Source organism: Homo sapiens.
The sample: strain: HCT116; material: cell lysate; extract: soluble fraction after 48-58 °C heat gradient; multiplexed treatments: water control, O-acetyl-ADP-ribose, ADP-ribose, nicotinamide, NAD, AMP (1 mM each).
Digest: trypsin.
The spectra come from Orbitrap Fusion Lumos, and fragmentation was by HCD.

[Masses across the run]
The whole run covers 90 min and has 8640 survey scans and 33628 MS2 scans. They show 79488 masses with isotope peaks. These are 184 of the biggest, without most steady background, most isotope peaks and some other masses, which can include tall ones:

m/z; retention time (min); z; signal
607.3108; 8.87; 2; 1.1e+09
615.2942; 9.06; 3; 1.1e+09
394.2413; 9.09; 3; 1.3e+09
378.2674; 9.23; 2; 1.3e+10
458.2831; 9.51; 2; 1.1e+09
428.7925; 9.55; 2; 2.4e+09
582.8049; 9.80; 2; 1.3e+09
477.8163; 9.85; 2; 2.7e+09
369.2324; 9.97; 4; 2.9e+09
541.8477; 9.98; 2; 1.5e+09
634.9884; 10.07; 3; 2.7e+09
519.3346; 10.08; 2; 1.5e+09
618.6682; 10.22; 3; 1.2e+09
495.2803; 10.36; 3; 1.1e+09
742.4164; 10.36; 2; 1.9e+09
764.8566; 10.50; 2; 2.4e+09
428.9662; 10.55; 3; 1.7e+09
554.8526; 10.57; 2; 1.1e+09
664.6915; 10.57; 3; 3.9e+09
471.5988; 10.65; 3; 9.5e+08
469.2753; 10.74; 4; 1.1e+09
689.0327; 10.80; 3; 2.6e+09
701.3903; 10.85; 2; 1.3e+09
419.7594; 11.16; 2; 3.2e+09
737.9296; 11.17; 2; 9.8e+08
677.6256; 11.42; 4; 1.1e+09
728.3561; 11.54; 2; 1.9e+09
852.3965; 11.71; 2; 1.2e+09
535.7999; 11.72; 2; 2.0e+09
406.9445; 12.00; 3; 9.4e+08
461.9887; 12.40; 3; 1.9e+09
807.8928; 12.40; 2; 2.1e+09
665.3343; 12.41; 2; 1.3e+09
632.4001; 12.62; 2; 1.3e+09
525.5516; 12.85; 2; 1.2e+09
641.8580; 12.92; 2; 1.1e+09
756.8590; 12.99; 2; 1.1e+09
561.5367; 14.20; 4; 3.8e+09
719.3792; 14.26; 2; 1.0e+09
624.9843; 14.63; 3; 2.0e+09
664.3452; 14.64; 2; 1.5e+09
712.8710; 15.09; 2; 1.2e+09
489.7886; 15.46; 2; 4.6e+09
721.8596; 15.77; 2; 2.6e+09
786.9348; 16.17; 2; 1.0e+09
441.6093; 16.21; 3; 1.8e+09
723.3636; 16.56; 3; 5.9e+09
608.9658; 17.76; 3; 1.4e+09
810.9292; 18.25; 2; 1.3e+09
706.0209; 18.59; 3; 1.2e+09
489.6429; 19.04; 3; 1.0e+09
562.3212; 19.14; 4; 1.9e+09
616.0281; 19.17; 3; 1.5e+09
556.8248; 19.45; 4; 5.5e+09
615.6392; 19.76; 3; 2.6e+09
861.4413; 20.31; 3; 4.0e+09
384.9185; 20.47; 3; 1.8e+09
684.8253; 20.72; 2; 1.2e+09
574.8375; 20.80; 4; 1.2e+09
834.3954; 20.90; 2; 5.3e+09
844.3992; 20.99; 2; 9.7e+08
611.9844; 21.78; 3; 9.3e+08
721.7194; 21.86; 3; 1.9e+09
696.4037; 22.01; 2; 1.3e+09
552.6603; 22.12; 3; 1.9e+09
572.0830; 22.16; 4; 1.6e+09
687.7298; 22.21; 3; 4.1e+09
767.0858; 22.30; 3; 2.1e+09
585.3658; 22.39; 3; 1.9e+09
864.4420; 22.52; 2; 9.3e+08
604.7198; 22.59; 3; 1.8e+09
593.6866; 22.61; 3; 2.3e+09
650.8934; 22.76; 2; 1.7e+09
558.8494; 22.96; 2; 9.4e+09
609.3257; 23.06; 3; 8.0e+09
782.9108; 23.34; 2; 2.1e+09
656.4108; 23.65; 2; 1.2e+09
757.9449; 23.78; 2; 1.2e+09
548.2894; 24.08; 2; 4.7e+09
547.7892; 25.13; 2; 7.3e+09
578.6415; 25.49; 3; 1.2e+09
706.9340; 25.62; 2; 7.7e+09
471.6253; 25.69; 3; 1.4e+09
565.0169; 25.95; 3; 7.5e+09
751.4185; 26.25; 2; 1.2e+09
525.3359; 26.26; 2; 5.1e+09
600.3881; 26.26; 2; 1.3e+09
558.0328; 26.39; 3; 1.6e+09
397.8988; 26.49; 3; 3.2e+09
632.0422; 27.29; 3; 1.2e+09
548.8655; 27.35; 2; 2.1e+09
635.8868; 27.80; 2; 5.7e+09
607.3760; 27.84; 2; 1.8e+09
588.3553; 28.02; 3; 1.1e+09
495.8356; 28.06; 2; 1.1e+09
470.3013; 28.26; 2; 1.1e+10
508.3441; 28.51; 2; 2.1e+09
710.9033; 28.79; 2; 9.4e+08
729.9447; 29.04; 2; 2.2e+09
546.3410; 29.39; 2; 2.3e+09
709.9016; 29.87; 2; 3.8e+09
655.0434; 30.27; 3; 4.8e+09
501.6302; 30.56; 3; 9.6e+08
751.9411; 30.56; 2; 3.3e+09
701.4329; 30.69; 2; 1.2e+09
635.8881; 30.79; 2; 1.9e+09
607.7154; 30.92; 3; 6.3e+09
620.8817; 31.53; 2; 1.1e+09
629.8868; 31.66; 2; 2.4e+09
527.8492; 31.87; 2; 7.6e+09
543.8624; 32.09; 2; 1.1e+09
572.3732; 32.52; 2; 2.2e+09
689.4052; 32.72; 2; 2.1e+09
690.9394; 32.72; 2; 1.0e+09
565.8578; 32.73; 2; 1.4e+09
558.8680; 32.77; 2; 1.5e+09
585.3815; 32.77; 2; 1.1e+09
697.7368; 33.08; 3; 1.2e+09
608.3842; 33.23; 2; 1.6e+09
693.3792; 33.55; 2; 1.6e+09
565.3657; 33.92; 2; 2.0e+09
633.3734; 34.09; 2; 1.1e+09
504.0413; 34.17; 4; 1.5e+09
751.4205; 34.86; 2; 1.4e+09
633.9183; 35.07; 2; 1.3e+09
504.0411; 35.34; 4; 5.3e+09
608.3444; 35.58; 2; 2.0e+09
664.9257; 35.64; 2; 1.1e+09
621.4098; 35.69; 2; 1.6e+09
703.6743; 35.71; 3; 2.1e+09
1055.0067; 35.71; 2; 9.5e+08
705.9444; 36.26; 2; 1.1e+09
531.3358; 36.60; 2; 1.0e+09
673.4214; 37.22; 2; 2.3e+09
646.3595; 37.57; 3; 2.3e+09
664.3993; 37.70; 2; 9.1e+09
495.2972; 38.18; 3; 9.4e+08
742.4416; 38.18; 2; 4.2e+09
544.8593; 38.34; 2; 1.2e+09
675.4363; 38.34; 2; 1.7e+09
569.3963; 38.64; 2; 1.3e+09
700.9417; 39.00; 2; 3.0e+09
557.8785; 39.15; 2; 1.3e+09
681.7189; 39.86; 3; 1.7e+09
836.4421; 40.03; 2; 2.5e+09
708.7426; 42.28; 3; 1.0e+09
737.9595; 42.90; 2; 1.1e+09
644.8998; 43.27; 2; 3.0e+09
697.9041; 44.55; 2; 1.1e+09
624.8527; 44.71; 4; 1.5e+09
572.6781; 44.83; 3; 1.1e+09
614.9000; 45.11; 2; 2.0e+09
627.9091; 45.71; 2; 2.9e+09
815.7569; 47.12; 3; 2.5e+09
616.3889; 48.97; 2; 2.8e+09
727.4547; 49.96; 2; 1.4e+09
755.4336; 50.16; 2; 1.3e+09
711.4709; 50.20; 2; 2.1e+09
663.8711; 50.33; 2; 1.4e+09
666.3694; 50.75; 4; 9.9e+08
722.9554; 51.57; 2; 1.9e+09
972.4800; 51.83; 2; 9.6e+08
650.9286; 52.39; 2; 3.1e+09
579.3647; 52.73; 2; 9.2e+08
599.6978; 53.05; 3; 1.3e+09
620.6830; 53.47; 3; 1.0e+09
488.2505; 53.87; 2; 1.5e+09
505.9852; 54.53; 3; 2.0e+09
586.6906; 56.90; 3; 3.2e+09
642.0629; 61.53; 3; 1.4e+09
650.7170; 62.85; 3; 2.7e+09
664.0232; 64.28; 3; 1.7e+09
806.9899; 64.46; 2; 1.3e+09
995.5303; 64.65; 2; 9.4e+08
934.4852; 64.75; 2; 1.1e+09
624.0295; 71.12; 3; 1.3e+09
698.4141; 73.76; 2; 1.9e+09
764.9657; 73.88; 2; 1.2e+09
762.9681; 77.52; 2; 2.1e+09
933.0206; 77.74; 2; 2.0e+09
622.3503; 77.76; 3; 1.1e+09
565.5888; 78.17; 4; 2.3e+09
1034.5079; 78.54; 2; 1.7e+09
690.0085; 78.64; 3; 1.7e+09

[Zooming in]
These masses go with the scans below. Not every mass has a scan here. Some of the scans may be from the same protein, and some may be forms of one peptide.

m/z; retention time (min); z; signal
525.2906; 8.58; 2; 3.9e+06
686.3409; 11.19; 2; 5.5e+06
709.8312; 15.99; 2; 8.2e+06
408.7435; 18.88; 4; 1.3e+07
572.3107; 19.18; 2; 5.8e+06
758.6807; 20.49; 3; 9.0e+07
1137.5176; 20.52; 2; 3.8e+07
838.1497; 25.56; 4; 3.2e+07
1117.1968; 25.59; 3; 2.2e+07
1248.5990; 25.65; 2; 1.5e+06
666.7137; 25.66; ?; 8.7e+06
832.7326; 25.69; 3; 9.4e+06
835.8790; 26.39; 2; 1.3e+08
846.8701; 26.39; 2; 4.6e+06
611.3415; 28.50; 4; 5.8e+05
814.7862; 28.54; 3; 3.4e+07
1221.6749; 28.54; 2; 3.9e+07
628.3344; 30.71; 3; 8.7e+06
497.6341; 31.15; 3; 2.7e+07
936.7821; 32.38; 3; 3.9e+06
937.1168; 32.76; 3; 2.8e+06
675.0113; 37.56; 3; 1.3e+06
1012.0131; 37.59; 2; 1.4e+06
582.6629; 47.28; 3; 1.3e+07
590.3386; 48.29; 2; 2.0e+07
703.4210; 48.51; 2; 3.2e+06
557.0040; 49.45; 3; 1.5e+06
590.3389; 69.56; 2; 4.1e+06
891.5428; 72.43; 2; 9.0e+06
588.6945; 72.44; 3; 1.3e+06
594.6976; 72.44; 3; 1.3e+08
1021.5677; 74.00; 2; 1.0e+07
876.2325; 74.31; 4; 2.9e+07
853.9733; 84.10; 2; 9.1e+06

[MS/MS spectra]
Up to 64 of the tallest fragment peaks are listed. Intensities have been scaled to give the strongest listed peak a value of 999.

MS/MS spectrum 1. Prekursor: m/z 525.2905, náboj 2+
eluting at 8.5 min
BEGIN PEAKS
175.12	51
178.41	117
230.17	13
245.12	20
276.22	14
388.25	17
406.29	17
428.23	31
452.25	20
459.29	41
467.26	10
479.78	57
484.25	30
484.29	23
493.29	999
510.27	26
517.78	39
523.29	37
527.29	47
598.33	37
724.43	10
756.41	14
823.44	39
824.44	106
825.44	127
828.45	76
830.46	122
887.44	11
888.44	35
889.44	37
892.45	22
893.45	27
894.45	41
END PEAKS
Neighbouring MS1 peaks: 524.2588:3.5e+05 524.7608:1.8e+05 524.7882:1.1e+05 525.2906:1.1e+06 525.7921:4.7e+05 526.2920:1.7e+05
Proposed peptide: (+304.21)-M(+15.99)APPASR (confidence 0.90)
Protein: Coiled-coil-helix-coiled-coil-helix domain-containing protein 2 (CHCHD2, Q9Y6H1) (or a close relative)
Peak identities: {"175.12": "y1", "245.12": "y2-NH3", "452.25": "b1", "459.29": "b2-CH4SO", "493.29": "precursor-CH4SO++", "510.27": "y5-NH3", "523.29": "b2", "527.29": "y5", "598.33": "y6", "724.43": "b5-CH4SO"}

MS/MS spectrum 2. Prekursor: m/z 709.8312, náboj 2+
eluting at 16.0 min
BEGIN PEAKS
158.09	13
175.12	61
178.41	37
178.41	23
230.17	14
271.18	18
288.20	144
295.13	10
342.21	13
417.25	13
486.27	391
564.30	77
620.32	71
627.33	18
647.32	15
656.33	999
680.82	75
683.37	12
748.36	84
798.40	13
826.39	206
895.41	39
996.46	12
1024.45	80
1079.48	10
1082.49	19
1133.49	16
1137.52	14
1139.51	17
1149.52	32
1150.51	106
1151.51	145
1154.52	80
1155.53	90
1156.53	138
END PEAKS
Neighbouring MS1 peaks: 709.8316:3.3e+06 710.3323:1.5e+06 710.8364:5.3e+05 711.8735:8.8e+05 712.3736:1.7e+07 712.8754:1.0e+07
Proposed peptide: no reliable match

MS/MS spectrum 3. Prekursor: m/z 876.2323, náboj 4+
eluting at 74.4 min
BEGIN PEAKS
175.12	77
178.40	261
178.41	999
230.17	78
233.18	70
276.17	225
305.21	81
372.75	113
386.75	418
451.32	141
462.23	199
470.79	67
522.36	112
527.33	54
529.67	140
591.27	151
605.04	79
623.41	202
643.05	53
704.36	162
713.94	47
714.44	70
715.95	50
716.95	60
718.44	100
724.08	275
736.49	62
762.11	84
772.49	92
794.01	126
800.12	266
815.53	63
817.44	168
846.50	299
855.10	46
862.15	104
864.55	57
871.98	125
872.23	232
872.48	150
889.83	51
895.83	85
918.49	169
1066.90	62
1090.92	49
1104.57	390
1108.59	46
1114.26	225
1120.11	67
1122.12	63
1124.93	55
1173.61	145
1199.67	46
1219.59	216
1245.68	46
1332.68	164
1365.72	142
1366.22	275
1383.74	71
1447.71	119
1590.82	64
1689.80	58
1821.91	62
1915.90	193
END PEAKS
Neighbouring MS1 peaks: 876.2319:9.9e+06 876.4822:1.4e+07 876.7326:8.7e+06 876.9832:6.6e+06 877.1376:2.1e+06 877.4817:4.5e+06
Proposed peptide: no peptide assigned

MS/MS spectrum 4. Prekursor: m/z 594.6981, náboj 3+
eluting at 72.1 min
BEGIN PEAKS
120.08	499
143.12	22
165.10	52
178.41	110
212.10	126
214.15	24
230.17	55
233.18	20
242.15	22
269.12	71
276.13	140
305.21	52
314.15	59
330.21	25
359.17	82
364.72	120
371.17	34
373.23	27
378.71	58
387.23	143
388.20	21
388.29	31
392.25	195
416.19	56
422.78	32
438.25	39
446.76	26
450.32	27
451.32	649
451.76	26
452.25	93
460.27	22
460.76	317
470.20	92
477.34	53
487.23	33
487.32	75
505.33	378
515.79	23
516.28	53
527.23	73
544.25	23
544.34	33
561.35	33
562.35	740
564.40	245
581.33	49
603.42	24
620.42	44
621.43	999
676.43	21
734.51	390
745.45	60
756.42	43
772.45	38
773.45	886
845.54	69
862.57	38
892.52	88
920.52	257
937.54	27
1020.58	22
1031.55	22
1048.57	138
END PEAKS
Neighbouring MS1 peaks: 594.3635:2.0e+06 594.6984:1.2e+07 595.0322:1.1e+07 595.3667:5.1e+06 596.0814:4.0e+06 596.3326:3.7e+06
Proposed peptide: (+304.21)-SIGPNFQLGLK(+304.21) (confidence 0.99)
Protein: Calponin-3 (CNN3, Q15417)
Peak identities: {"120.08": "imm(F)", "212.10": "int(PN)", "214.15": "int(QL-CO)", "242.15": "int(QL)", "269.12": "int(GPN)", "276.13": "int(FQ)", "305.21": "tag ion", "359.17": "int(PNF)", "392.25": "b1", "416.19": "int(GPNF)", "451.32": "y1", "477.34": "a2", "487.23": "int(PNFQ)", "487.32": "b2-H2O", "505.33": "b2", "544.34": "b3-H2O", "562.35": "b3", "564.40": "y2", "603.42": "y3-H2O", "621.43": "y3", "734.51": "y4", "745.45": "a5", "756.42": "b5-NH3", "773.45": "b5", "845.54": "y5-NH3", "862.57": "y5", "892.52": "a6", "920.52": "b6", "1020.58": "a7", "1031.55": "b7-NH3", "1048.57": "b7"}

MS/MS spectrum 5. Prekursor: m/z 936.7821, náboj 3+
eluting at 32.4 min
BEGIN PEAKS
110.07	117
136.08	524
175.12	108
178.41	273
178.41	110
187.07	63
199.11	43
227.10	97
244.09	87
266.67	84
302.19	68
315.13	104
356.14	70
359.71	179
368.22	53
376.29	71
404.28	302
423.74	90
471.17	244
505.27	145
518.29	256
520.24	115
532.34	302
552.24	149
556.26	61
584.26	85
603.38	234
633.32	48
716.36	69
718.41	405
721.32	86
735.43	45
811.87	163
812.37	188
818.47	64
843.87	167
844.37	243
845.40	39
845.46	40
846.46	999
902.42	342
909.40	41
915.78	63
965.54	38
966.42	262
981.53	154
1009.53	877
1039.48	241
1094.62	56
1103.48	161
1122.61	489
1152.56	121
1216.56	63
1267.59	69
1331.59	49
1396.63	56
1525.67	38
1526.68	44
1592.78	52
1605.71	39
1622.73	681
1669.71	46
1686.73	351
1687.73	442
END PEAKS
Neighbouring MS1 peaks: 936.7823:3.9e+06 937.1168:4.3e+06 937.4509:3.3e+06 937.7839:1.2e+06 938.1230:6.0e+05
Proposed peptide: (+304.21)-VQADQYIPEEDIHGEM(+15.99)DTIER (confidence 0.99)
Protein: MICAL-like protein 1 (MICALL1, Q8N3F8)
Peak identities: {"110.07": "imm(H)", "136.08": "imm(Y)", "175.12": "y1", "187.07": "int(AD)", "199.11": "int(PE-CO)", "227.10": "int(PE)", "244.09": "int(DQ)", "315.13": "int(QAD)", "356.14": "int(PEE)", "376.29": "a1", "404.28": "b1", "471.17": "int(PEED)", "518.29": "y4", "520.24": "y9-CH4SO++", "532.34": "b2", "552.24": "y9++", "584.26": "int(PEEDI)", "603.38": "b3", "633.32": "y5", "716.36": "y6-CH4SO", "718.41": "b4", "721.32": "int(PEEDIH)", "811.87": "y14-CH4SO++", "812.37": "y14-CH4SO++ isotope", "818.47": "a5", "843.87": "y14++", "844.37": "y14++ isotope", "845.40": "y7-CH4SO", "846.46": "b5", "902.42": "y8-CH4SO", "909.40": "y7", "966.42": "y8", "981.53": "a6", "1009.53": "b6", "1039.48": "y9-CH4SO", "1094.62": "a7", "1103.48": "y9", "1122.61": "b7", "1152.56": "y10-CH4SO", "1216.56": "y10", "1267.59": "y11-CH4SO", "1331.59": "y11", "1396.63": "y12-CH4SO", "1525.67": "y13-CH4SO", "1526.68": "y13-CH4SO isotope", "1592.78": "b11", "1622.73": "y14-CH4SO", "1669.71": "y14-NH3", "1686.73": "y14", "1687.73": "y14 isotope"}

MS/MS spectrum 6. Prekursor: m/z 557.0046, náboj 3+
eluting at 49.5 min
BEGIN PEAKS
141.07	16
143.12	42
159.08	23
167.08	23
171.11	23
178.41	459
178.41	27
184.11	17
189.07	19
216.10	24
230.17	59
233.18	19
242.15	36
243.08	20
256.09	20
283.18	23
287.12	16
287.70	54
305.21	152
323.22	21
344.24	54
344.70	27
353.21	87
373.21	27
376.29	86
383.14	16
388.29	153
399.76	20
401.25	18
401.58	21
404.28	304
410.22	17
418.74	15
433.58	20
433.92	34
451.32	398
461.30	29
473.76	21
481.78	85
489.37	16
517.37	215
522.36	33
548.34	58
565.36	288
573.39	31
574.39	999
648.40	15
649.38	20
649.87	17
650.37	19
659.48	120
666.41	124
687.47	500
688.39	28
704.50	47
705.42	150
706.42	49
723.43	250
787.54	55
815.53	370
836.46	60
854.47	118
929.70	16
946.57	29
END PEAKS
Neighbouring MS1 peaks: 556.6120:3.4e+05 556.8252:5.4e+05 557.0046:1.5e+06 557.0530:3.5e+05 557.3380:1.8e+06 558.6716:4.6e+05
Proposed peptide: (+304.21)-VIGLQMGTNK(+304.21) (confidence 0.99)
Protein: Calponin-3 (CNN3, Q15417) (or a close relative)
Peak identities: {"141.07": "int(GT-H2O)", "143.12": "int(IG-CO)", "159.08": "int(GT)", "171.11": "int(IG)", "189.07": "int(MG)", "216.10": "int(TN)", "242.15": "int(LQ)", "283.18": "y2++", "305.21": "tag ion", "353.21": "y4-H2O++", "376.29": "a1", "404.28": "b1", "418.74": "y5-H2O++", "451.32": "y1", "489.37": "a2", "517.37": "b2", "548.34": "y2-NH3", "565.36": "y2", "574.39": "b3", "648.40": "y3-H2O", "649.38": "y3-NH3", "659.48": "a4", "666.41": "y3", "687.47": "b4", "705.42": "y4-H2O", "723.43": "y4", "787.54": "a5", "815.53": "b5", "836.46": "y5-H2O", "854.47": "y5", "946.57": "b6"}

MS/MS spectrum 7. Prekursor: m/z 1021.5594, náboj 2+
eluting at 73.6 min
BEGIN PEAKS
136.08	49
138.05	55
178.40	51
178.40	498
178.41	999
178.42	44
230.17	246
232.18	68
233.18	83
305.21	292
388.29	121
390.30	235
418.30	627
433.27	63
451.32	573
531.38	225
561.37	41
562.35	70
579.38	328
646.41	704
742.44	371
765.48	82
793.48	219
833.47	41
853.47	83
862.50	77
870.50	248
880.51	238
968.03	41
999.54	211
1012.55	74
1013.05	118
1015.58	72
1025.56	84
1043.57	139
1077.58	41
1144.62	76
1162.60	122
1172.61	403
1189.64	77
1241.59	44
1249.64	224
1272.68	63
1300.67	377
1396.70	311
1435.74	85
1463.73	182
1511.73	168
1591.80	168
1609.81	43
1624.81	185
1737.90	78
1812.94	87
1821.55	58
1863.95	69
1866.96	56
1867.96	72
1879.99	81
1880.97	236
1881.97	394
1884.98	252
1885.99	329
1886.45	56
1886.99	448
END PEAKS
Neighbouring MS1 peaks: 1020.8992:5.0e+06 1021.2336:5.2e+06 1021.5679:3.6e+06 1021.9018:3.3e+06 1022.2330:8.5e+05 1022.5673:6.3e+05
Proposed peptide: (+304.21)-LLDFSYEQYQK(+304.21) (confidence 0.99)
Protein: BOS complex subunit NCLN (NCLN, Q969V3)
Peak identities: {"136.08": "imm(Y)", "305.21": "tag ion", "390.30": "a1", "418.30": "b1", "451.32": "y1", "531.38": "b2", "561.37": "y2-H2O", "562.35": "y2-NH3", "579.38": "y2", "646.41": "b3", "742.44": "y3", "765.48": "a4", "793.48": "b4", "853.47": "y4-NH3", "862.50": "b5-H2O", "870.50": "y4", "880.51": "b5", "999.54": "y5", "1012.55": "precursor-H2O++", "1013.05": "precursor-NH3++", "1015.58": "a6", "1025.56": "b6-H2O", "1043.57": "b6", "1144.62": "a7", "1162.60": "y6", "1172.61": "b7", "1249.64": "y7", "1272.68": "a8", "1300.67": "b8", "1396.70": "y8", "1435.74": "a9", "1463.73": "b9", "1511.73": "y9", "1591.80": "b10", "1624.81": "y10"}

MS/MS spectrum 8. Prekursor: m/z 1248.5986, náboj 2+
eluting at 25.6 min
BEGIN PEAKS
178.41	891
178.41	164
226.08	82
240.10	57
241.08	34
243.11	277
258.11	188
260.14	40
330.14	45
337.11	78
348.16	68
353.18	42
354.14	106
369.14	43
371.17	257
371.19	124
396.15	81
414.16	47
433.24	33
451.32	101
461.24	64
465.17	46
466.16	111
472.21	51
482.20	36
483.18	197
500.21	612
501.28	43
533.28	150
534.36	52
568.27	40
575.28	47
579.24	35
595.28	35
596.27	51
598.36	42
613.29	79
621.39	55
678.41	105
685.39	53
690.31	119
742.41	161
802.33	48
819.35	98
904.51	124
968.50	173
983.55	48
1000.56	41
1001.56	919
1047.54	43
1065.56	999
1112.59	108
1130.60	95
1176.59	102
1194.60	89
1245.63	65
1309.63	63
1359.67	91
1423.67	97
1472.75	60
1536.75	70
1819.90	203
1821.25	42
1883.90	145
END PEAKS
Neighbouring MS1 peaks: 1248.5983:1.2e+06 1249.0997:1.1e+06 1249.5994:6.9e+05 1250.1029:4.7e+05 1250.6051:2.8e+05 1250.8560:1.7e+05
Proposed peptide: NQQEIPSYLNDEPPEGSM(+15.99)K(+304.21) (confidence 0.99)
Protein: Transmembrane protein 263 (TMEM263, Q8WUH6)
Peak identities: {"226.08": "b2-NH3", "240.10": "int(QE-H2O)", "243.11": "b2", "258.11": "int(QE)", "330.14": "int(PSY-H2O)", "348.16": "int(PSY)", "353.18": "int(QEI-H2O)", "354.14": "b3-NH3", "371.17": "b3", "371.19": "int(QEI)", "451.32": "y1", "461.24": "int(IPSY)", "472.21": "a4", "482.20": "b4-H2O", "483.18": "b4-NH3", "500.21": "b4", "534.36": "y2-CH4SO", "575.28": "int(PSYLN)", "595.28": "b5-H2O", "596.27": "b5-NH3", "598.36": "y2", "613.29": "b5", "621.39": "y3-CH4SO", "678.41": "y4-CH4SO", "685.39": "y3", "690.31": "int(PSYLND)", "742.41": "y4", "904.51": "y6-CH4SO", "968.50": "y6", "1001.56": "y7-CH4SO", "1047.54": "y7-H2O", "1065.56": "y7", "1130.60": "y8-CH4SO", "1176.59": "y8-H2O", "1194.60": "y8", "1245.63": "y9-CH4SO", "1309.63": "y9", "1359.67": "y10-CH4SO", "1423.67": "y10", "1472.75": "y11-CH4SO", "1536.75": "y11", "1819.90": "y14-CH4SO", "1883.90": "y14"}

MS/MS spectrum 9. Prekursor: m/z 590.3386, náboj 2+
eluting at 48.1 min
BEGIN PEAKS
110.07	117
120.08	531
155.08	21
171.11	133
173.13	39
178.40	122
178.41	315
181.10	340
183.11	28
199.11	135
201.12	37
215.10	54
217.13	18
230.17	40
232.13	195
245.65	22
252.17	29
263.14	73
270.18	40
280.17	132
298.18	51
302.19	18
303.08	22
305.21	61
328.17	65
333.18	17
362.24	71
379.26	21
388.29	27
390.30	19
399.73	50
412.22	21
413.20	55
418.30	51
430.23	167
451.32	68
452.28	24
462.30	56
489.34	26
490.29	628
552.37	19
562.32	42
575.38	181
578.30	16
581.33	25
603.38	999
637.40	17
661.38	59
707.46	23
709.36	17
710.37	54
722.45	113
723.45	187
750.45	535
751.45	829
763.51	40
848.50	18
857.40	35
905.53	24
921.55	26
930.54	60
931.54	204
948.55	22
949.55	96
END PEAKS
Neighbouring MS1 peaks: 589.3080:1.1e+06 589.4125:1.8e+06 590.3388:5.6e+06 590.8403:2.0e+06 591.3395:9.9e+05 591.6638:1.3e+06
Proposed peptide: (+304.21)-GQIFPTVN (confidence 0.99)
Protein: Transcription elongation factor SPT6 (SUPT6H, Q7KZ85)
Peak identities: {"120.08": "imm(F)", "171.11": "int(PT-CO)", "173.13": "int(TV-CO)", "181.10": "int(PT-H2O)", "183.11": "int(TV-H2O)", "199.11": "int(PT)", "201.12": "int(TV)", "215.10": "y2-NH3", "232.13": "y2", "280.17": "int(PTV-H2O)", "298.18": "int(PTV)", "305.21": "tag ion", "333.18": "y3", "362.24": "b1", "412.22": "y4-H2O", "413.20": "y4-NH3", "430.23": "y4", "462.30": "a2", "490.29": "b2", "575.38": "a3", "603.38": "b3", "722.45": "a4", "750.45": "b4", "930.54": "b6-H2O", "948.55": "b6"}

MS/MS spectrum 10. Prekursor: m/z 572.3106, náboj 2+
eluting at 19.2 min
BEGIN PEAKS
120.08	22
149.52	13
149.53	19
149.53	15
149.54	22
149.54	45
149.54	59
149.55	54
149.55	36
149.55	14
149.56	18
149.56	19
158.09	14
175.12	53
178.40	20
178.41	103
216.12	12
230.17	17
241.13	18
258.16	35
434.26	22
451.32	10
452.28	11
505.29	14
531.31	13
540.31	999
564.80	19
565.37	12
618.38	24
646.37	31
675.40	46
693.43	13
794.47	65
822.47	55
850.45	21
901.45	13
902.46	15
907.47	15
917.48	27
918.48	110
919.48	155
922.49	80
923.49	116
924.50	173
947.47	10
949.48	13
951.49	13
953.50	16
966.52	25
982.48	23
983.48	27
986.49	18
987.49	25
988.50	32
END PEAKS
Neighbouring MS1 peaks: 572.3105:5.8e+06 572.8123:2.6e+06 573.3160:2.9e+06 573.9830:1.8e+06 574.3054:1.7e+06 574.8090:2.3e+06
Proposed peptide: (+304.21)-EALGFM(+15.99)R (confidence 0.90)
Protein: Transcription elongation factor SPT6 (SUPT6H, Q7KZ85)
Peak identities: {"120.08": "imm(F)", "158.09": "y1-NH3", "175.12": "y1", "258.16": "y2-CH4SO", "434.26": "b1", "505.29": "b2", "540.31": "precursor-CH4SO++", "618.38": "b3", "646.37": "y6-CH4SO", "675.40": "b4", "794.47": "a5", "822.47": "b5", "951.49": "b6-H2O"}

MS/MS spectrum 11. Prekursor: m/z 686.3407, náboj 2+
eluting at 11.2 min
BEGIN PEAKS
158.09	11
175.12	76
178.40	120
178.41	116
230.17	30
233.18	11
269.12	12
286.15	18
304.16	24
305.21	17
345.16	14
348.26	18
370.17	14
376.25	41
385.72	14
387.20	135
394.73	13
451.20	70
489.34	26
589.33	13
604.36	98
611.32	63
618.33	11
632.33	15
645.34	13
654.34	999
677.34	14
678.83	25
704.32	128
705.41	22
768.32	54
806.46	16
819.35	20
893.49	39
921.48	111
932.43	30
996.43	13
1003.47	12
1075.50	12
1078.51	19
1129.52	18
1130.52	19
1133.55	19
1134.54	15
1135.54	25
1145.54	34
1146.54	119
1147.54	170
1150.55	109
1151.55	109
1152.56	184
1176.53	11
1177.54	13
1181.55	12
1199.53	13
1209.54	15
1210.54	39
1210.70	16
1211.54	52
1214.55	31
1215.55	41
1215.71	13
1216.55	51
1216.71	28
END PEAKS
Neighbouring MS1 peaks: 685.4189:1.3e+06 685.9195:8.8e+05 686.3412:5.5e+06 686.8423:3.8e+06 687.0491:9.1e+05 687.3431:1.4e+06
Proposed peptide: (+304.21)-ALDTTDM(+15.99)ER (confidence 0.99)
Protein: Transcription elongation factor SPT6 (SUPT6H, Q7KZ85)
Peak identities: {"158.09": "y1-NH3", "175.12": "y1", "286.15": "y2-H2O", "304.16": "y2", "305.21": "tag ion", "348.26": "a1", "376.25": "b1", "387.20": "y3-CH4SO", "451.20": "y3", "489.34": "b2", "604.36": "b3", "654.34": "precursor-CH4SO++", "677.34": "precursor-H2O++", "704.32": "y6-CH4SO", "705.41": "b4", "768.32": "y6", "806.46": "b5", "819.35": "y7-CH4SO", "893.49": "a6", "921.48": "b6", "932.43": "y8-CH4SO", "996.43": "y8"}

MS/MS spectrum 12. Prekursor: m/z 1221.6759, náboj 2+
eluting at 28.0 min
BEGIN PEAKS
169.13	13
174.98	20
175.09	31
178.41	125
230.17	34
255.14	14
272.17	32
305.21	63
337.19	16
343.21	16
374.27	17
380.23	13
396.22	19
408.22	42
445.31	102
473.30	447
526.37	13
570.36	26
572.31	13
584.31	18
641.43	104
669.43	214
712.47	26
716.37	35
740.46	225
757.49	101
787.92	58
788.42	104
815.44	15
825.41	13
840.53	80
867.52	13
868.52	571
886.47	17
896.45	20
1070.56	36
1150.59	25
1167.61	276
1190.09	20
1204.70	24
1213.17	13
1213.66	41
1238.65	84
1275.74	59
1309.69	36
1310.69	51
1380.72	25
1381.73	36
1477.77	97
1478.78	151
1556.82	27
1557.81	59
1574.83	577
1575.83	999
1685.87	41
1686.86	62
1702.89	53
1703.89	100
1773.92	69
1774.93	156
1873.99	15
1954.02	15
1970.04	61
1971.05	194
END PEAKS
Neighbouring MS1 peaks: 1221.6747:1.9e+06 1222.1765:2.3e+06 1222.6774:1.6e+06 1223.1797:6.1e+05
Proposed peptide: (+304.21)-PAPVAQPPAAAPPSAVGSSAAAPR (confidence 0.99)
Protein: Coiled-coil-helix-coiled-coil-helix domain-containing protein 2 (CHCHD2, Q9Y6H1) (or a close relative)
Peak identities: {"255.14": "y2-NH3", "272.17": "y2", "305.21": "tag ion", "337.19": "int(PPAA)", "343.21": "y3", "374.27": "a1", "396.22": "int(PVAQ)", "408.22": "int(PPAAA)", "445.31": "a2", "473.30": "b2", "570.36": "b3", "572.31": "y6", "584.31": "y13++", "641.43": "a4", "669.43": "b4", "712.47": "a5", "716.37": "y8", "740.46": "b5", "787.92": "y18++", "788.42": "y18++ isotope", "815.44": "y9", "840.53": "a6", "868.52": "b6", "886.47": "y10", "1070.56": "y12", "1150.59": "y13-NH3", "1167.61": "y13", "1204.70": "b10", "1213.17": "precursor-NH3++", "1238.65": "y14", "1275.74": "b11", "1309.69": "y15", "1310.69": "y15 isotope", "1380.72": "y16", "1381.73": "y16 isotope", "1477.77": "y17", "1478.78": "y17 isotope", "1556.82": "y18-H2O", "1557.81": "y18-NH3", "1574.83": "y18", "1575.83": "y18 isotope", "1685.87": "y19-NH3", "1686.86": "y19-NH3 isotope", "1702.89": "y19", "1703.89": "y19 isotope", "1773.92": "y20", "1970.04": "y22"}

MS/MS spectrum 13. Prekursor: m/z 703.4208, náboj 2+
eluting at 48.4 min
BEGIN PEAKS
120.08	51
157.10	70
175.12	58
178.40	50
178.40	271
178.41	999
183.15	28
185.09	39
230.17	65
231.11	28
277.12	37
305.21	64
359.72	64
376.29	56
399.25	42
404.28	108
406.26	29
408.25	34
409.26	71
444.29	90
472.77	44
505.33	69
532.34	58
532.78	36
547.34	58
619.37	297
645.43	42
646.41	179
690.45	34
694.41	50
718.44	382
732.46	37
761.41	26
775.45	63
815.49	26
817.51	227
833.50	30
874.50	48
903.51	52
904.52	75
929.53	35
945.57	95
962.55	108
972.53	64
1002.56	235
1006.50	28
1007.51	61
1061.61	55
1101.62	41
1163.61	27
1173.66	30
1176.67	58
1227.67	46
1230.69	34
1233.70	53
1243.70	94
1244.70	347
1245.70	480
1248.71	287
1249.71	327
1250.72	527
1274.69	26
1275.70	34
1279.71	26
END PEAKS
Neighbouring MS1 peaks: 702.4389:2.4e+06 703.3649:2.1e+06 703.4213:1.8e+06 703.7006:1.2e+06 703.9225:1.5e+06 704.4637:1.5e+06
Proposed peptide: (+304.21)-VGALSTEVLGR (confidence 0.90)
Protein: von Willebrand factor A domain-containing protein 5B2 (VWA5B2, Q8N398)
Peak identities: {"175.12": "y1", "305.21": "tag ion", "376.29": "a1", "404.28": "b1", "444.29": "y4", "532.34": "b3", "645.43": "b4", "694.41": "precursor-H2O++", "732.46": "b5", "761.41": "y7", "815.49": "b6-H2O", "833.50": "b6", "874.50": "y8", "962.55": "b7", "1002.56": "y10", "1061.61": "b8"}

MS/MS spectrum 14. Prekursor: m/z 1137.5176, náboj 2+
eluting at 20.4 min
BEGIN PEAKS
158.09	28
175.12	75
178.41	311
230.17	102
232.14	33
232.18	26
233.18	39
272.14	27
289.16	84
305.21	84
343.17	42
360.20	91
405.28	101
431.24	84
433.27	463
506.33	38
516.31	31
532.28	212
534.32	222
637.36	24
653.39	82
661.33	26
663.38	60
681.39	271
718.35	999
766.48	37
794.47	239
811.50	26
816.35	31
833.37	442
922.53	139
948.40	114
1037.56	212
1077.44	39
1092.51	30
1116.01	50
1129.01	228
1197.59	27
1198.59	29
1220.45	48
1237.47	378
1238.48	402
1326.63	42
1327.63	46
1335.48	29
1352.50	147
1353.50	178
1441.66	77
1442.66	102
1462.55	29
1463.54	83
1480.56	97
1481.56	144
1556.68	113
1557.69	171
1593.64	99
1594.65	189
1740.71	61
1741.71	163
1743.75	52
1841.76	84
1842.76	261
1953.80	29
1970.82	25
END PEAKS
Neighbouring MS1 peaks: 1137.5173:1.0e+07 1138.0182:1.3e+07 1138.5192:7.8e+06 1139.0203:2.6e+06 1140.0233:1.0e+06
Proposed peptide: (+304.21)-QTFLQDC(+57.02)EDDGETAAGGR (confidence 0.99)
Protein: Protein IMPACT (IMPACT, Q9P2X3)
Peak identities: {"158.09": "y1-NH3", "175.12": "y1", "232.14": "y2", "272.14": "y3-NH3", "289.16": "y3", "305.21": "tag ion", "343.17": "y4-NH3", "360.20": "y4", "405.28": "a1", "431.24": "y5", "433.27": "b1", "506.33": "a2", "516.31": "b2-H2O", "532.28": "y6", "534.32": "b2", "653.39": "a3", "661.33": "y7", "663.38": "b3-H2O", "681.39": "b3", "718.35": "y8", "766.48": "a4", "794.47": "b4", "816.35": "y9-NH3", "833.37": "y9", "922.53": "b5", "948.40": "y10", "1037.56": "b6", "1077.44": "y11", "1129.01": "precursor-NH3++", "1197.59": "b7", "1198.59": "b7 isotope", "1220.45": "y12-NH3", "1237.47": "y12", "1238.48": "y12 isotope", "1326.63": "b8", "1327.63": "b8 isotope", "1335.48": "y13-NH3", "1352.50": "y13", "1353.50": "y13 isotope", "1441.66": "b9", "1442.66": "b9 isotope", "1462.55": "y14-H2O", "1463.54": "y14-NH3", "1480.56": "y14", "1481.56": "y14 isotope", "1556.68": "b10", "1557.69": "b10 isotope", "1593.64": "y15", "1594.65": "y15 isotope", "1740.71": "y16", "1841.76": "y17"}

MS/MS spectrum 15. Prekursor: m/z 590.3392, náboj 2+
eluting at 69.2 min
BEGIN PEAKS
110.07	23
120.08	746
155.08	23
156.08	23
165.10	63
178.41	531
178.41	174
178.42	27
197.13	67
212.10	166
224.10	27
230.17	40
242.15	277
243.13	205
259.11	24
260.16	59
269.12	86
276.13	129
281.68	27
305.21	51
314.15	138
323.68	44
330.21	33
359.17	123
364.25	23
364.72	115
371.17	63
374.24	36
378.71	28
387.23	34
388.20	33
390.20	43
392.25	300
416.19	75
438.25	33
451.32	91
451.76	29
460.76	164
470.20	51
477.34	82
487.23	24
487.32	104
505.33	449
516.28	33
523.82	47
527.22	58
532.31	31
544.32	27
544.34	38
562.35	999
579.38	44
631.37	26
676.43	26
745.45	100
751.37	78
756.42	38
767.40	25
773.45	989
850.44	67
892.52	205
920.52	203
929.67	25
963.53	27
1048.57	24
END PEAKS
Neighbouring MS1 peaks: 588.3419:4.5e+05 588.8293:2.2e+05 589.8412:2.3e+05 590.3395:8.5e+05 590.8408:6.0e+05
Compared with scan 4, this peptide measures about 602.41 Da lighter. Recurring here: scan 4's b1, b2, b3, b5, b6 and b7. Moved by the same mass: scan 4's y5 to 260.16 (y2 here).
Proposed peptide: (+304.21)-SIGPNFQL (confidence 0.99)
Protein: Calponin-3 (CNN3, Q15417)
Peak identities: {"120.08": "imm(F)", "155.08": "int(GP)", "212.10": "int(PN)", "242.15": "y2-H2O", "243.13": "y2-NH3", "260.16": "y2", "269.12": "int(GPN)", "276.13": "int(FQ)", "305.21": "tag ion", "359.17": "int(PNF)", "364.25": "a1", "390.20": "y3-NH3", "392.25": "b1", "416.19": "int(GPNF)", "477.34": "a2", "487.23": "int(PNFQ)", "487.32": "b2-H2O", "505.33": "b2", "544.34": "b3-H2O", "562.35": "b3", "745.45": "a5", "756.42": "b5-NH3", "773.45": "b5", "892.52": "a6", "920.52": "b6", "1048.57": "b7"}

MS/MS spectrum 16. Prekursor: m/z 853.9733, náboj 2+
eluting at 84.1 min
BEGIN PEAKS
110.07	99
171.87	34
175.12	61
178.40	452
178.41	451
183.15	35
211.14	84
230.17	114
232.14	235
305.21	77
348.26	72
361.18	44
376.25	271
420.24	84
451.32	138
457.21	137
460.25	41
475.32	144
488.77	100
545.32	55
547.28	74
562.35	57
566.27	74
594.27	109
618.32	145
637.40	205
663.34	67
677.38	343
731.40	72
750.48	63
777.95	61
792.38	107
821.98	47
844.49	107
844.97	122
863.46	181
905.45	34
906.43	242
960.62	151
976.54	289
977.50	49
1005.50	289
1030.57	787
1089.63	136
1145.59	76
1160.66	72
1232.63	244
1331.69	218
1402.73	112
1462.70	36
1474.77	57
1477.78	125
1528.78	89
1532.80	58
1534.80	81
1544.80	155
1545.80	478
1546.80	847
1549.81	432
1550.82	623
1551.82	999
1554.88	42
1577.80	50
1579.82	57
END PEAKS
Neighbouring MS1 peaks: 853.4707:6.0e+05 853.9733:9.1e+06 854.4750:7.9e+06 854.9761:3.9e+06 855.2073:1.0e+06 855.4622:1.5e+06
Proposed peptide: (+304.21)-AVSDWLIASVEGR (confidence 0.99)
Protein: BOS complex subunit NCLN (NCLN, Q969V3)
Peak identities: {"175.12": "y1", "232.14": "y2", "305.21": "tag ion", "348.26": "a1", "361.18": "y3", "376.25": "b1", "460.25": "y4", "475.32": "b2", "547.28": "y5", "562.35": "b3", "618.32": "y6", "677.38": "b4", "731.40": "y7", "844.49": "y8", "844.97": "precursor-H2O++", "863.46": "b5", "976.54": "b6", "1030.57": "y9", "1089.63": "b7", "1145.59": "y10", "1160.66": "b8", "1232.63": "y11", "1331.69": "y12"}

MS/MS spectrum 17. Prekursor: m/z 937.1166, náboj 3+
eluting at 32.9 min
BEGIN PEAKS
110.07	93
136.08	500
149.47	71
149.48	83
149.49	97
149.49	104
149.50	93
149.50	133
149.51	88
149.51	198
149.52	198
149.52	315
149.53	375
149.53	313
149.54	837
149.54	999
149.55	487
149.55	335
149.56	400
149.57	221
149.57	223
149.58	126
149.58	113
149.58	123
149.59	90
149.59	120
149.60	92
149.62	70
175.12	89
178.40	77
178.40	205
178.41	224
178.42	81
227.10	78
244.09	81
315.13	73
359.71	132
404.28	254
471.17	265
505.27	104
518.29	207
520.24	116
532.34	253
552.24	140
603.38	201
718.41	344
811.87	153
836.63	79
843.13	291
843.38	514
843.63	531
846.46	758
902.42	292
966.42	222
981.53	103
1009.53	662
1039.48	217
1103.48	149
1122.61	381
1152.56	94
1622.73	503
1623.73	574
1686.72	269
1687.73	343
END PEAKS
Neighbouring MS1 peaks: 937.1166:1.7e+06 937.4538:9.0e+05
Proposed peptide: (+304.21)-VQADQYIPEEDIHGEM(+15.99)DTIER at M+1 (confidence 0.99)
Protein: MICAL-like protein 1 (MICALL1, Q8N3F8)
Peak identities: {"110.07": "imm(H)", "136.08": "imm(Y)", "175.12": "y1", "315.13": "int(QAD)", "404.28": "b1", "471.17": "int(PEED)", "518.29": "y4", "520.24": "y9-CH4SO++", "532.34": "b2", "552.24": "y9++", "603.38": "b3", "718.41": "b4", "846.46": "b5", "902.42": "y8-CH4SO", "966.42": "y8", "981.53": "a6", "1009.53": "b6", "1039.48": "y9-CH4SO", "1103.48": "y9", "1122.61": "b7", "1152.56": "y10-CH4SO", "1622.73": "y14-CH4SO", "1623.73": "y14-CH4SO isotope", "1686.72": "y14", "1687.73": "y14 isotope"}

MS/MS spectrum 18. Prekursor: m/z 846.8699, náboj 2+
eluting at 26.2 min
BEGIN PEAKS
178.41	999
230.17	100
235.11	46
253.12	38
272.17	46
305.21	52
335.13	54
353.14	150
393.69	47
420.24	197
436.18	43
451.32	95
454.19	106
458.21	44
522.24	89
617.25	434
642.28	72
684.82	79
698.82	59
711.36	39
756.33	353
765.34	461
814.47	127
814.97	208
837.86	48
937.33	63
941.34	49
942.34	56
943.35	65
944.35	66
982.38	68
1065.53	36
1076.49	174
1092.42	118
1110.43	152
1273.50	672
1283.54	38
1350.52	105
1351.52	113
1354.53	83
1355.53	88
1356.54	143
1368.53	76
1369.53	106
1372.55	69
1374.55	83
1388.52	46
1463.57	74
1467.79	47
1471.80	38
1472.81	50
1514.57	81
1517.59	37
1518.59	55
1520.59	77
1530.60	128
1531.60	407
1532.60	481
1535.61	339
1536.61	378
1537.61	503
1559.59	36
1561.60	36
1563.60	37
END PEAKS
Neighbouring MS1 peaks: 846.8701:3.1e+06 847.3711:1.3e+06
Proposed peptide: unidentified

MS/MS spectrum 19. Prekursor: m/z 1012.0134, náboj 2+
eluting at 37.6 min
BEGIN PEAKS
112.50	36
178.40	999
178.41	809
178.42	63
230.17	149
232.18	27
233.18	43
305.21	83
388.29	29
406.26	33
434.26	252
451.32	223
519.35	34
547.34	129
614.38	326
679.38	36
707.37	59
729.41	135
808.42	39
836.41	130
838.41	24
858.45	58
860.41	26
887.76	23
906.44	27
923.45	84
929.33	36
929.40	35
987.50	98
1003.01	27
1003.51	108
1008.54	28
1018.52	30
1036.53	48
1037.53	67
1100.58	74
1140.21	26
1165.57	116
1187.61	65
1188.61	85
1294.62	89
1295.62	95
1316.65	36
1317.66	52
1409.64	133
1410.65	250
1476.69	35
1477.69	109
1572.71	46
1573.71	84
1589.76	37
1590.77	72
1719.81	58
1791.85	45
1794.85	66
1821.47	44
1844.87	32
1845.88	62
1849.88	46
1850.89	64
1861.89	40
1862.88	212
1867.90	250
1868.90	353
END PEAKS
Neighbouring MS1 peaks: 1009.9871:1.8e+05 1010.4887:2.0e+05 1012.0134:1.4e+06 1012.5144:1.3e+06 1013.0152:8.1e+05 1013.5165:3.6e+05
Proposed peptide: (+304.21)-ELC(+57.02)ESLEEDYK(+304.21) (confidence 0.99)
Protein: SKA complex subunit 1 (SKA1, Q96BD8)
Peak identities: {"305.21": "tag ion", "406.26": "a1", "434.26": "b1", "451.32": "y1", "519.35": "a2", "547.34": "b2", "614.38": "y2", "679.38": "a3", "707.37": "b3", "729.41": "y3", "808.42": "a4", "836.41": "b4", "858.45": "y4", "923.45": "b5", "987.50": "y5", "1003.01": "precursor-H2O++", "1003.51": "precursor-NH3++", "1008.54": "a6", "1018.52": "b6-H2O", "1036.53": "b6", "1100.58": "y6", "1165.57": "b7", "1187.61": "y7", "1188.61": "y7 isotope", "1294.62": "b8", "1295.62": "b8 isotope", "1316.65": "y8", "1317.66": "y8 isotope", "1409.64": "b9", "1476.69": "y9", "1572.71": "b10", "1573.71": "b10 isotope", "1589.76": "y10"}

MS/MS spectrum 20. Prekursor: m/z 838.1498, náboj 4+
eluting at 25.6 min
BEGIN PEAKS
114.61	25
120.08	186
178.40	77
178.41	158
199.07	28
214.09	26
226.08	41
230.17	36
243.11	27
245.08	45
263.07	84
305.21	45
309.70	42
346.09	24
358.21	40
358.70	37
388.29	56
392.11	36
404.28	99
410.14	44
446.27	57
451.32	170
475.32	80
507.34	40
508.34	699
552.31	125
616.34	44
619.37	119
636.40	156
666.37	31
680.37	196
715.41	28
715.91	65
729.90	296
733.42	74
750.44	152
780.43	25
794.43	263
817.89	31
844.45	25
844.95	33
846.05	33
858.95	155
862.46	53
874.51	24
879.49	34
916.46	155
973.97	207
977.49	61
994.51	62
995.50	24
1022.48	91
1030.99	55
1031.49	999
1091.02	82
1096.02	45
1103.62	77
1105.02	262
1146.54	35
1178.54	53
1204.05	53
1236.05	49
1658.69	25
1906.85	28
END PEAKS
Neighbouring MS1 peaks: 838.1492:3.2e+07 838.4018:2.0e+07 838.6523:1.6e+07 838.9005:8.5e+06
Proposed peptide: (+304.21)-VAPYRPDQQVEEDDDFM(+15.99)DENQGK(+304.21) (confidence 0.99)
Protein: Transcription elongation factor SPT6 (SUPT6H, Q7KZ85)
Peak identities: {"120.08": "imm(F)", "243.11": "int(NQ)", "245.08": "int(ED)", "263.07": "int(M(+15.99)D)", "305.21": "tag ion", "346.09": "int(DDD)", "392.11": "int(M(+15.99)DE)", "404.28": "b1", "410.14": "int(DFM(+15.99))", "446.27": "b5++", "451.32": "y1", "475.32": "b2", "508.34": "y2", "552.31": "b7++", "616.34": "b8++", "619.37": "y3-NH3", "636.40": "y3", "680.37": "b9++", "729.90": "b10++", "733.42": "y4-NH3", "750.44": "y4", "794.43": "b11++", "858.95": "b12++", "862.46": "y5-NH3", "874.51": "b5-NH3", "879.49": "y5", "916.46": "b13++", "973.97": "b14++", "977.49": "y6-NH3", "994.51": "y6", "1022.48": "b15-H2O++", "1031.49": "b15++", "1096.02": "b16-H2O++", "1103.62": "b7", "1105.02": "b16++", "1178.54": "b17++", "1236.05": "b18++"}

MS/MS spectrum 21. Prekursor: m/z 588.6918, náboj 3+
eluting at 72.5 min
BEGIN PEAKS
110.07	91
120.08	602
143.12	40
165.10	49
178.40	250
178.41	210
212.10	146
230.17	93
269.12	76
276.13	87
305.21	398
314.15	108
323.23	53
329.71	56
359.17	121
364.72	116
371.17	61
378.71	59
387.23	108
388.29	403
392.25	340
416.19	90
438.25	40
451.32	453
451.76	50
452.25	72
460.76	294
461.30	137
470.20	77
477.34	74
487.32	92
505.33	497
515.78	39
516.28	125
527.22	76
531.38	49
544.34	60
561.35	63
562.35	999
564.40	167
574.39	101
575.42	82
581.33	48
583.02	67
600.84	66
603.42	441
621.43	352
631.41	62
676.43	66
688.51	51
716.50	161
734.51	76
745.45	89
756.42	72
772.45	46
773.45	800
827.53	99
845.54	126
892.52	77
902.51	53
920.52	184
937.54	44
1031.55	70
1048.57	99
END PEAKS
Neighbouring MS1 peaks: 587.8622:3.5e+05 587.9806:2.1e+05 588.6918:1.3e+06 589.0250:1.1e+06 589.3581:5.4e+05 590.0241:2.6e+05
Proposed peptide: none found

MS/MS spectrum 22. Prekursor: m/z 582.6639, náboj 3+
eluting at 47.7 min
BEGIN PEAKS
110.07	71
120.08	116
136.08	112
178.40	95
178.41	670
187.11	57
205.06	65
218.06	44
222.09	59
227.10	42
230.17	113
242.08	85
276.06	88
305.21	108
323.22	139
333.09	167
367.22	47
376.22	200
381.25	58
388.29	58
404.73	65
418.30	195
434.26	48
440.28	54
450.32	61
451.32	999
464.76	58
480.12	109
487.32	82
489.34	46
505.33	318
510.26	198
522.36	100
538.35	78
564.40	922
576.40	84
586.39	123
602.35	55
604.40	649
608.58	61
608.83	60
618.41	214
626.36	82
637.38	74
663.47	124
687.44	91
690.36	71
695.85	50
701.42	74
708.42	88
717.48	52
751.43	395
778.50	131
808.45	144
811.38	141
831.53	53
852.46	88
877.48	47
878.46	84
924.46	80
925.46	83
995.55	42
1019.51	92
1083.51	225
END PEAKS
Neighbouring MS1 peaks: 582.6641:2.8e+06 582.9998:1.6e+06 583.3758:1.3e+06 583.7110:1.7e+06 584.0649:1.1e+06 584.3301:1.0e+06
Proposed peptide: (+304.21)-LSVM(+15.99)GC(+57.02)DVLK(+304.21) (confidence 0.99)
Protein: Melanotransferrin (MELTF, P08582)
Peak identities: {"187.11": "int(SV)", "205.06": "int(M(+15.99)G)", "218.06": "int(GC(+57.02))", "276.06": "int(C(+57.02)D)", "305.21": "tag ion", "333.09": "int(GC(+57.02)D)", "418.30": "b1", "451.32": "y1", "480.12": "int(M(+15.99)GC(+57.02)D)", "487.32": "b2-H2O", "505.33": "b2", "564.40": "y2", "576.40": "a3", "586.39": "b3-H2O", "604.40": "b3", "663.47": "y3", "687.44": "b4-CH4SO", "751.43": "b4", "778.50": "y4", "808.45": "b5", "995.55": "y6", "1019.51": "b7-CH4SO", "1083.51": "b7"}

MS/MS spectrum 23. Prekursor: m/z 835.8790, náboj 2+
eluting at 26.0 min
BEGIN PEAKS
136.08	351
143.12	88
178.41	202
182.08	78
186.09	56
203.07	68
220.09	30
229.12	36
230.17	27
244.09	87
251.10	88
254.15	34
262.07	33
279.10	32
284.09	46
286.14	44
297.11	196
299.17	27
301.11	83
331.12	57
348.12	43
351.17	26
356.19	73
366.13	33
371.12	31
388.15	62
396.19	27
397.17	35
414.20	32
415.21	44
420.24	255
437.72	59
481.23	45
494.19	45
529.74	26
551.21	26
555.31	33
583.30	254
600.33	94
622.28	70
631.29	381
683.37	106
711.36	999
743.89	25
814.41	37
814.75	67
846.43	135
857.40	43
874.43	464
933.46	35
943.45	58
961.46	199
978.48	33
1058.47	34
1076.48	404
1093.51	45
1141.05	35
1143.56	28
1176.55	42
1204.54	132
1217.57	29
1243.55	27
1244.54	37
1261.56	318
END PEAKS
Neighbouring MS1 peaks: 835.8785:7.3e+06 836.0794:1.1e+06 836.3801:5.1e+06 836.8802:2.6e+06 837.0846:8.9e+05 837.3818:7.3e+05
Proposed peptide: (+304.21)-DYQYSDQGIDY (confidence 0.99)
Protein: Calponin-3 (CNN3, Q15417)
Peak identities: {"136.08": "imm(Y)", "182.08": "y1", "186.09": "int(QG)", "203.07": "int(SD)", "229.12": "int(ID)", "244.09": "int(DQ)", "251.10": "int(YS)", "279.10": "y2-H2O", "286.14": "int(GID)", "297.11": "y2", "299.17": "int(QGI)", "301.11": "int(DQG)", "331.12": "int(SDQ)", "348.12": "int(YSD-H2O)", "366.13": "int(YSD)", "388.15": "int(SDQG)", "414.20": "int(DQGI)", "420.24": "b1", "494.19": "int(QYSD)", "555.31": "a2", "583.30": "b2", "683.37": "a3", "711.36": "b3", "846.43": "a4", "857.40": "b4-NH3", "874.43": "b4", "933.46": "a5", "943.45": "b5-H2O", "961.46": "b5", "1058.47": "b6-H2O", "1076.48": "b6", "1176.55": "a7", "1204.54": "b7", "1243.55": "b8-H2O", "1244.54": "b8-NH3", "1261.56": "b8"}

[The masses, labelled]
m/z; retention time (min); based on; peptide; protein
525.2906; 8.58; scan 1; (+304.21)-M(+15.99)APPASR; CHCHD2 (or a close relative)
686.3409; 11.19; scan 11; (+304.21)-ALDTTDM(+15.99)ER; SUPT6H
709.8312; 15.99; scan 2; unlabelled; -
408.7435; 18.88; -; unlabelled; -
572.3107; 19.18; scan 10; (+304.21)-EALGFM(+15.99)R; SUPT6H
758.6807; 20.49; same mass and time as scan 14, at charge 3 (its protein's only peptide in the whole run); (+304.21)-QTFLQDC(+57.02)EDDGETAAGGR; IMPACT (rests on one peptide)
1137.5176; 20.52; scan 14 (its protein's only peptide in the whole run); (+304.21)-QTFLQDC(+57.02)EDDGETAAGGR; IMPACT (rests on one peptide)
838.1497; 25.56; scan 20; (+304.21)-VAPYRPDQQVEEDDDFM(+15.99)DENQGK(+304.21); SUPT6H
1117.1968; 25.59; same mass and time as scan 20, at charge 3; (+304.21)-VAPYRPDQQVEEDDDFM(+15.99)DENQGK(+304.21); SUPT6H
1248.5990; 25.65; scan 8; NQQEIPSYLNDEPPEGSM(+15.99)K(+304.21); TMEM263
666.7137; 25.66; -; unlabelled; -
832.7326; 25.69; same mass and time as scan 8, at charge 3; NQQEIPSYLNDEPPEGSM(+15.99)K(+304.21); TMEM263
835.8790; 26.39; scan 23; (+304.21)-DYQYSDQGIDY; CNN3
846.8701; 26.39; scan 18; unlabelled; -
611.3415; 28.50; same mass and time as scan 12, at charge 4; (+304.21)-PAPVAQPPAAAPPSAVGSSAAAPR; CHCHD2 (or a close relative)
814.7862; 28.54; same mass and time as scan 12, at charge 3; (+304.21)-PAPVAQPPAAAPPSAVGSSAAAPR; CHCHD2 (or a close relative)
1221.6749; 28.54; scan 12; (+304.21)-PAPVAQPPAAAPPSAVGSSAAAPR; CHCHD2 (or a close relative)
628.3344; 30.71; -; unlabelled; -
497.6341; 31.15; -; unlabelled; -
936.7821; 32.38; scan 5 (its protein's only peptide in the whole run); (+304.21)-VQADQYIPEEDIHGEM(+15.99)DTIER; MICALL1 (rests on one peptide)
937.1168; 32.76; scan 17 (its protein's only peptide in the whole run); (+304.21)-VQADQYIPEEDIHGEM(+15.99)DTIER at M+1; MICALL1 (rests on one peptide)
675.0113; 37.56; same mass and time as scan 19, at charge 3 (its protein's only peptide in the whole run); (+304.21)-ELC(+57.02)ESLEEDYK(+304.21); SKA1 (rests on one peptide)
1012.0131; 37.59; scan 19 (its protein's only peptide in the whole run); (+304.21)-ELC(+57.02)ESLEEDYK(+304.21); SKA1 (rests on one peptide)
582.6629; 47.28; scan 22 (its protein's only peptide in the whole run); (+304.21)-LSVM(+15.99)GC(+57.02)DVLK(+304.21); MELTF (rests on one peptide)
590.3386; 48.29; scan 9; (+304.21)-GQIFPTVN; SUPT6H
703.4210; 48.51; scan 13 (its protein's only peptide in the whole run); (+304.21)-VGALSTEVLGR; VWA5B2 (rests on one peptide)
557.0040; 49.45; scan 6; (+304.21)-VIGLQMGTNK(+304.21); CNN3 (or a close relative)
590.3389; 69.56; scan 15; (+304.21)-SIGPNFQL; CNN3
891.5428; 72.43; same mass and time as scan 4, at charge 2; (+304.21)-SIGPNFQLGLK(+304.21); CNN3
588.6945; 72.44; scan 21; unlabelled; -
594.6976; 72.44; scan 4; (+304.21)-SIGPNFQLGLK(+304.21); CNN3
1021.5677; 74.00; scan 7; (+304.21)-LLDFSYEQYQK(+304.21); NCLN
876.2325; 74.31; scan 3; unlabelled; -
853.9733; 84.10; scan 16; (+304.21)-AVSDWLIASVEGR; NCLN

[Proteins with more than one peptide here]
- Scans 1 and 12: 2 peptides of Coiled-coil-helix-coiled-coil-helix domain-containing protein 2 (CHCHD2, Q9Y6H1). These scans cover residues 12-18 and 28-51 of its 151 residues. Each could also come from a close relative.
- Scans 4, 6, 15 and 23: 4 peptides of Calponin-3 (CNN3, Q15417). These scans cover residues 43-53, 163-172 and 319-329 of its 329 residues. 1 of the peptides could also come from a close relative.
- Scans 7 and 16: 2 peptides of BOS complex subunit NCLN (NCLN, Q969V3). These scans cover residues 89-99 and 195-207 of its 563 residues.
- Scans 9, 10, 11 and 20: 4 peptides of Transcription elongation factor SPT6 (SUPT6H, Q7KZ85). These scans cover residues 361-367, 442-450, 755-777 and 1498-1505 of its 1726 residues.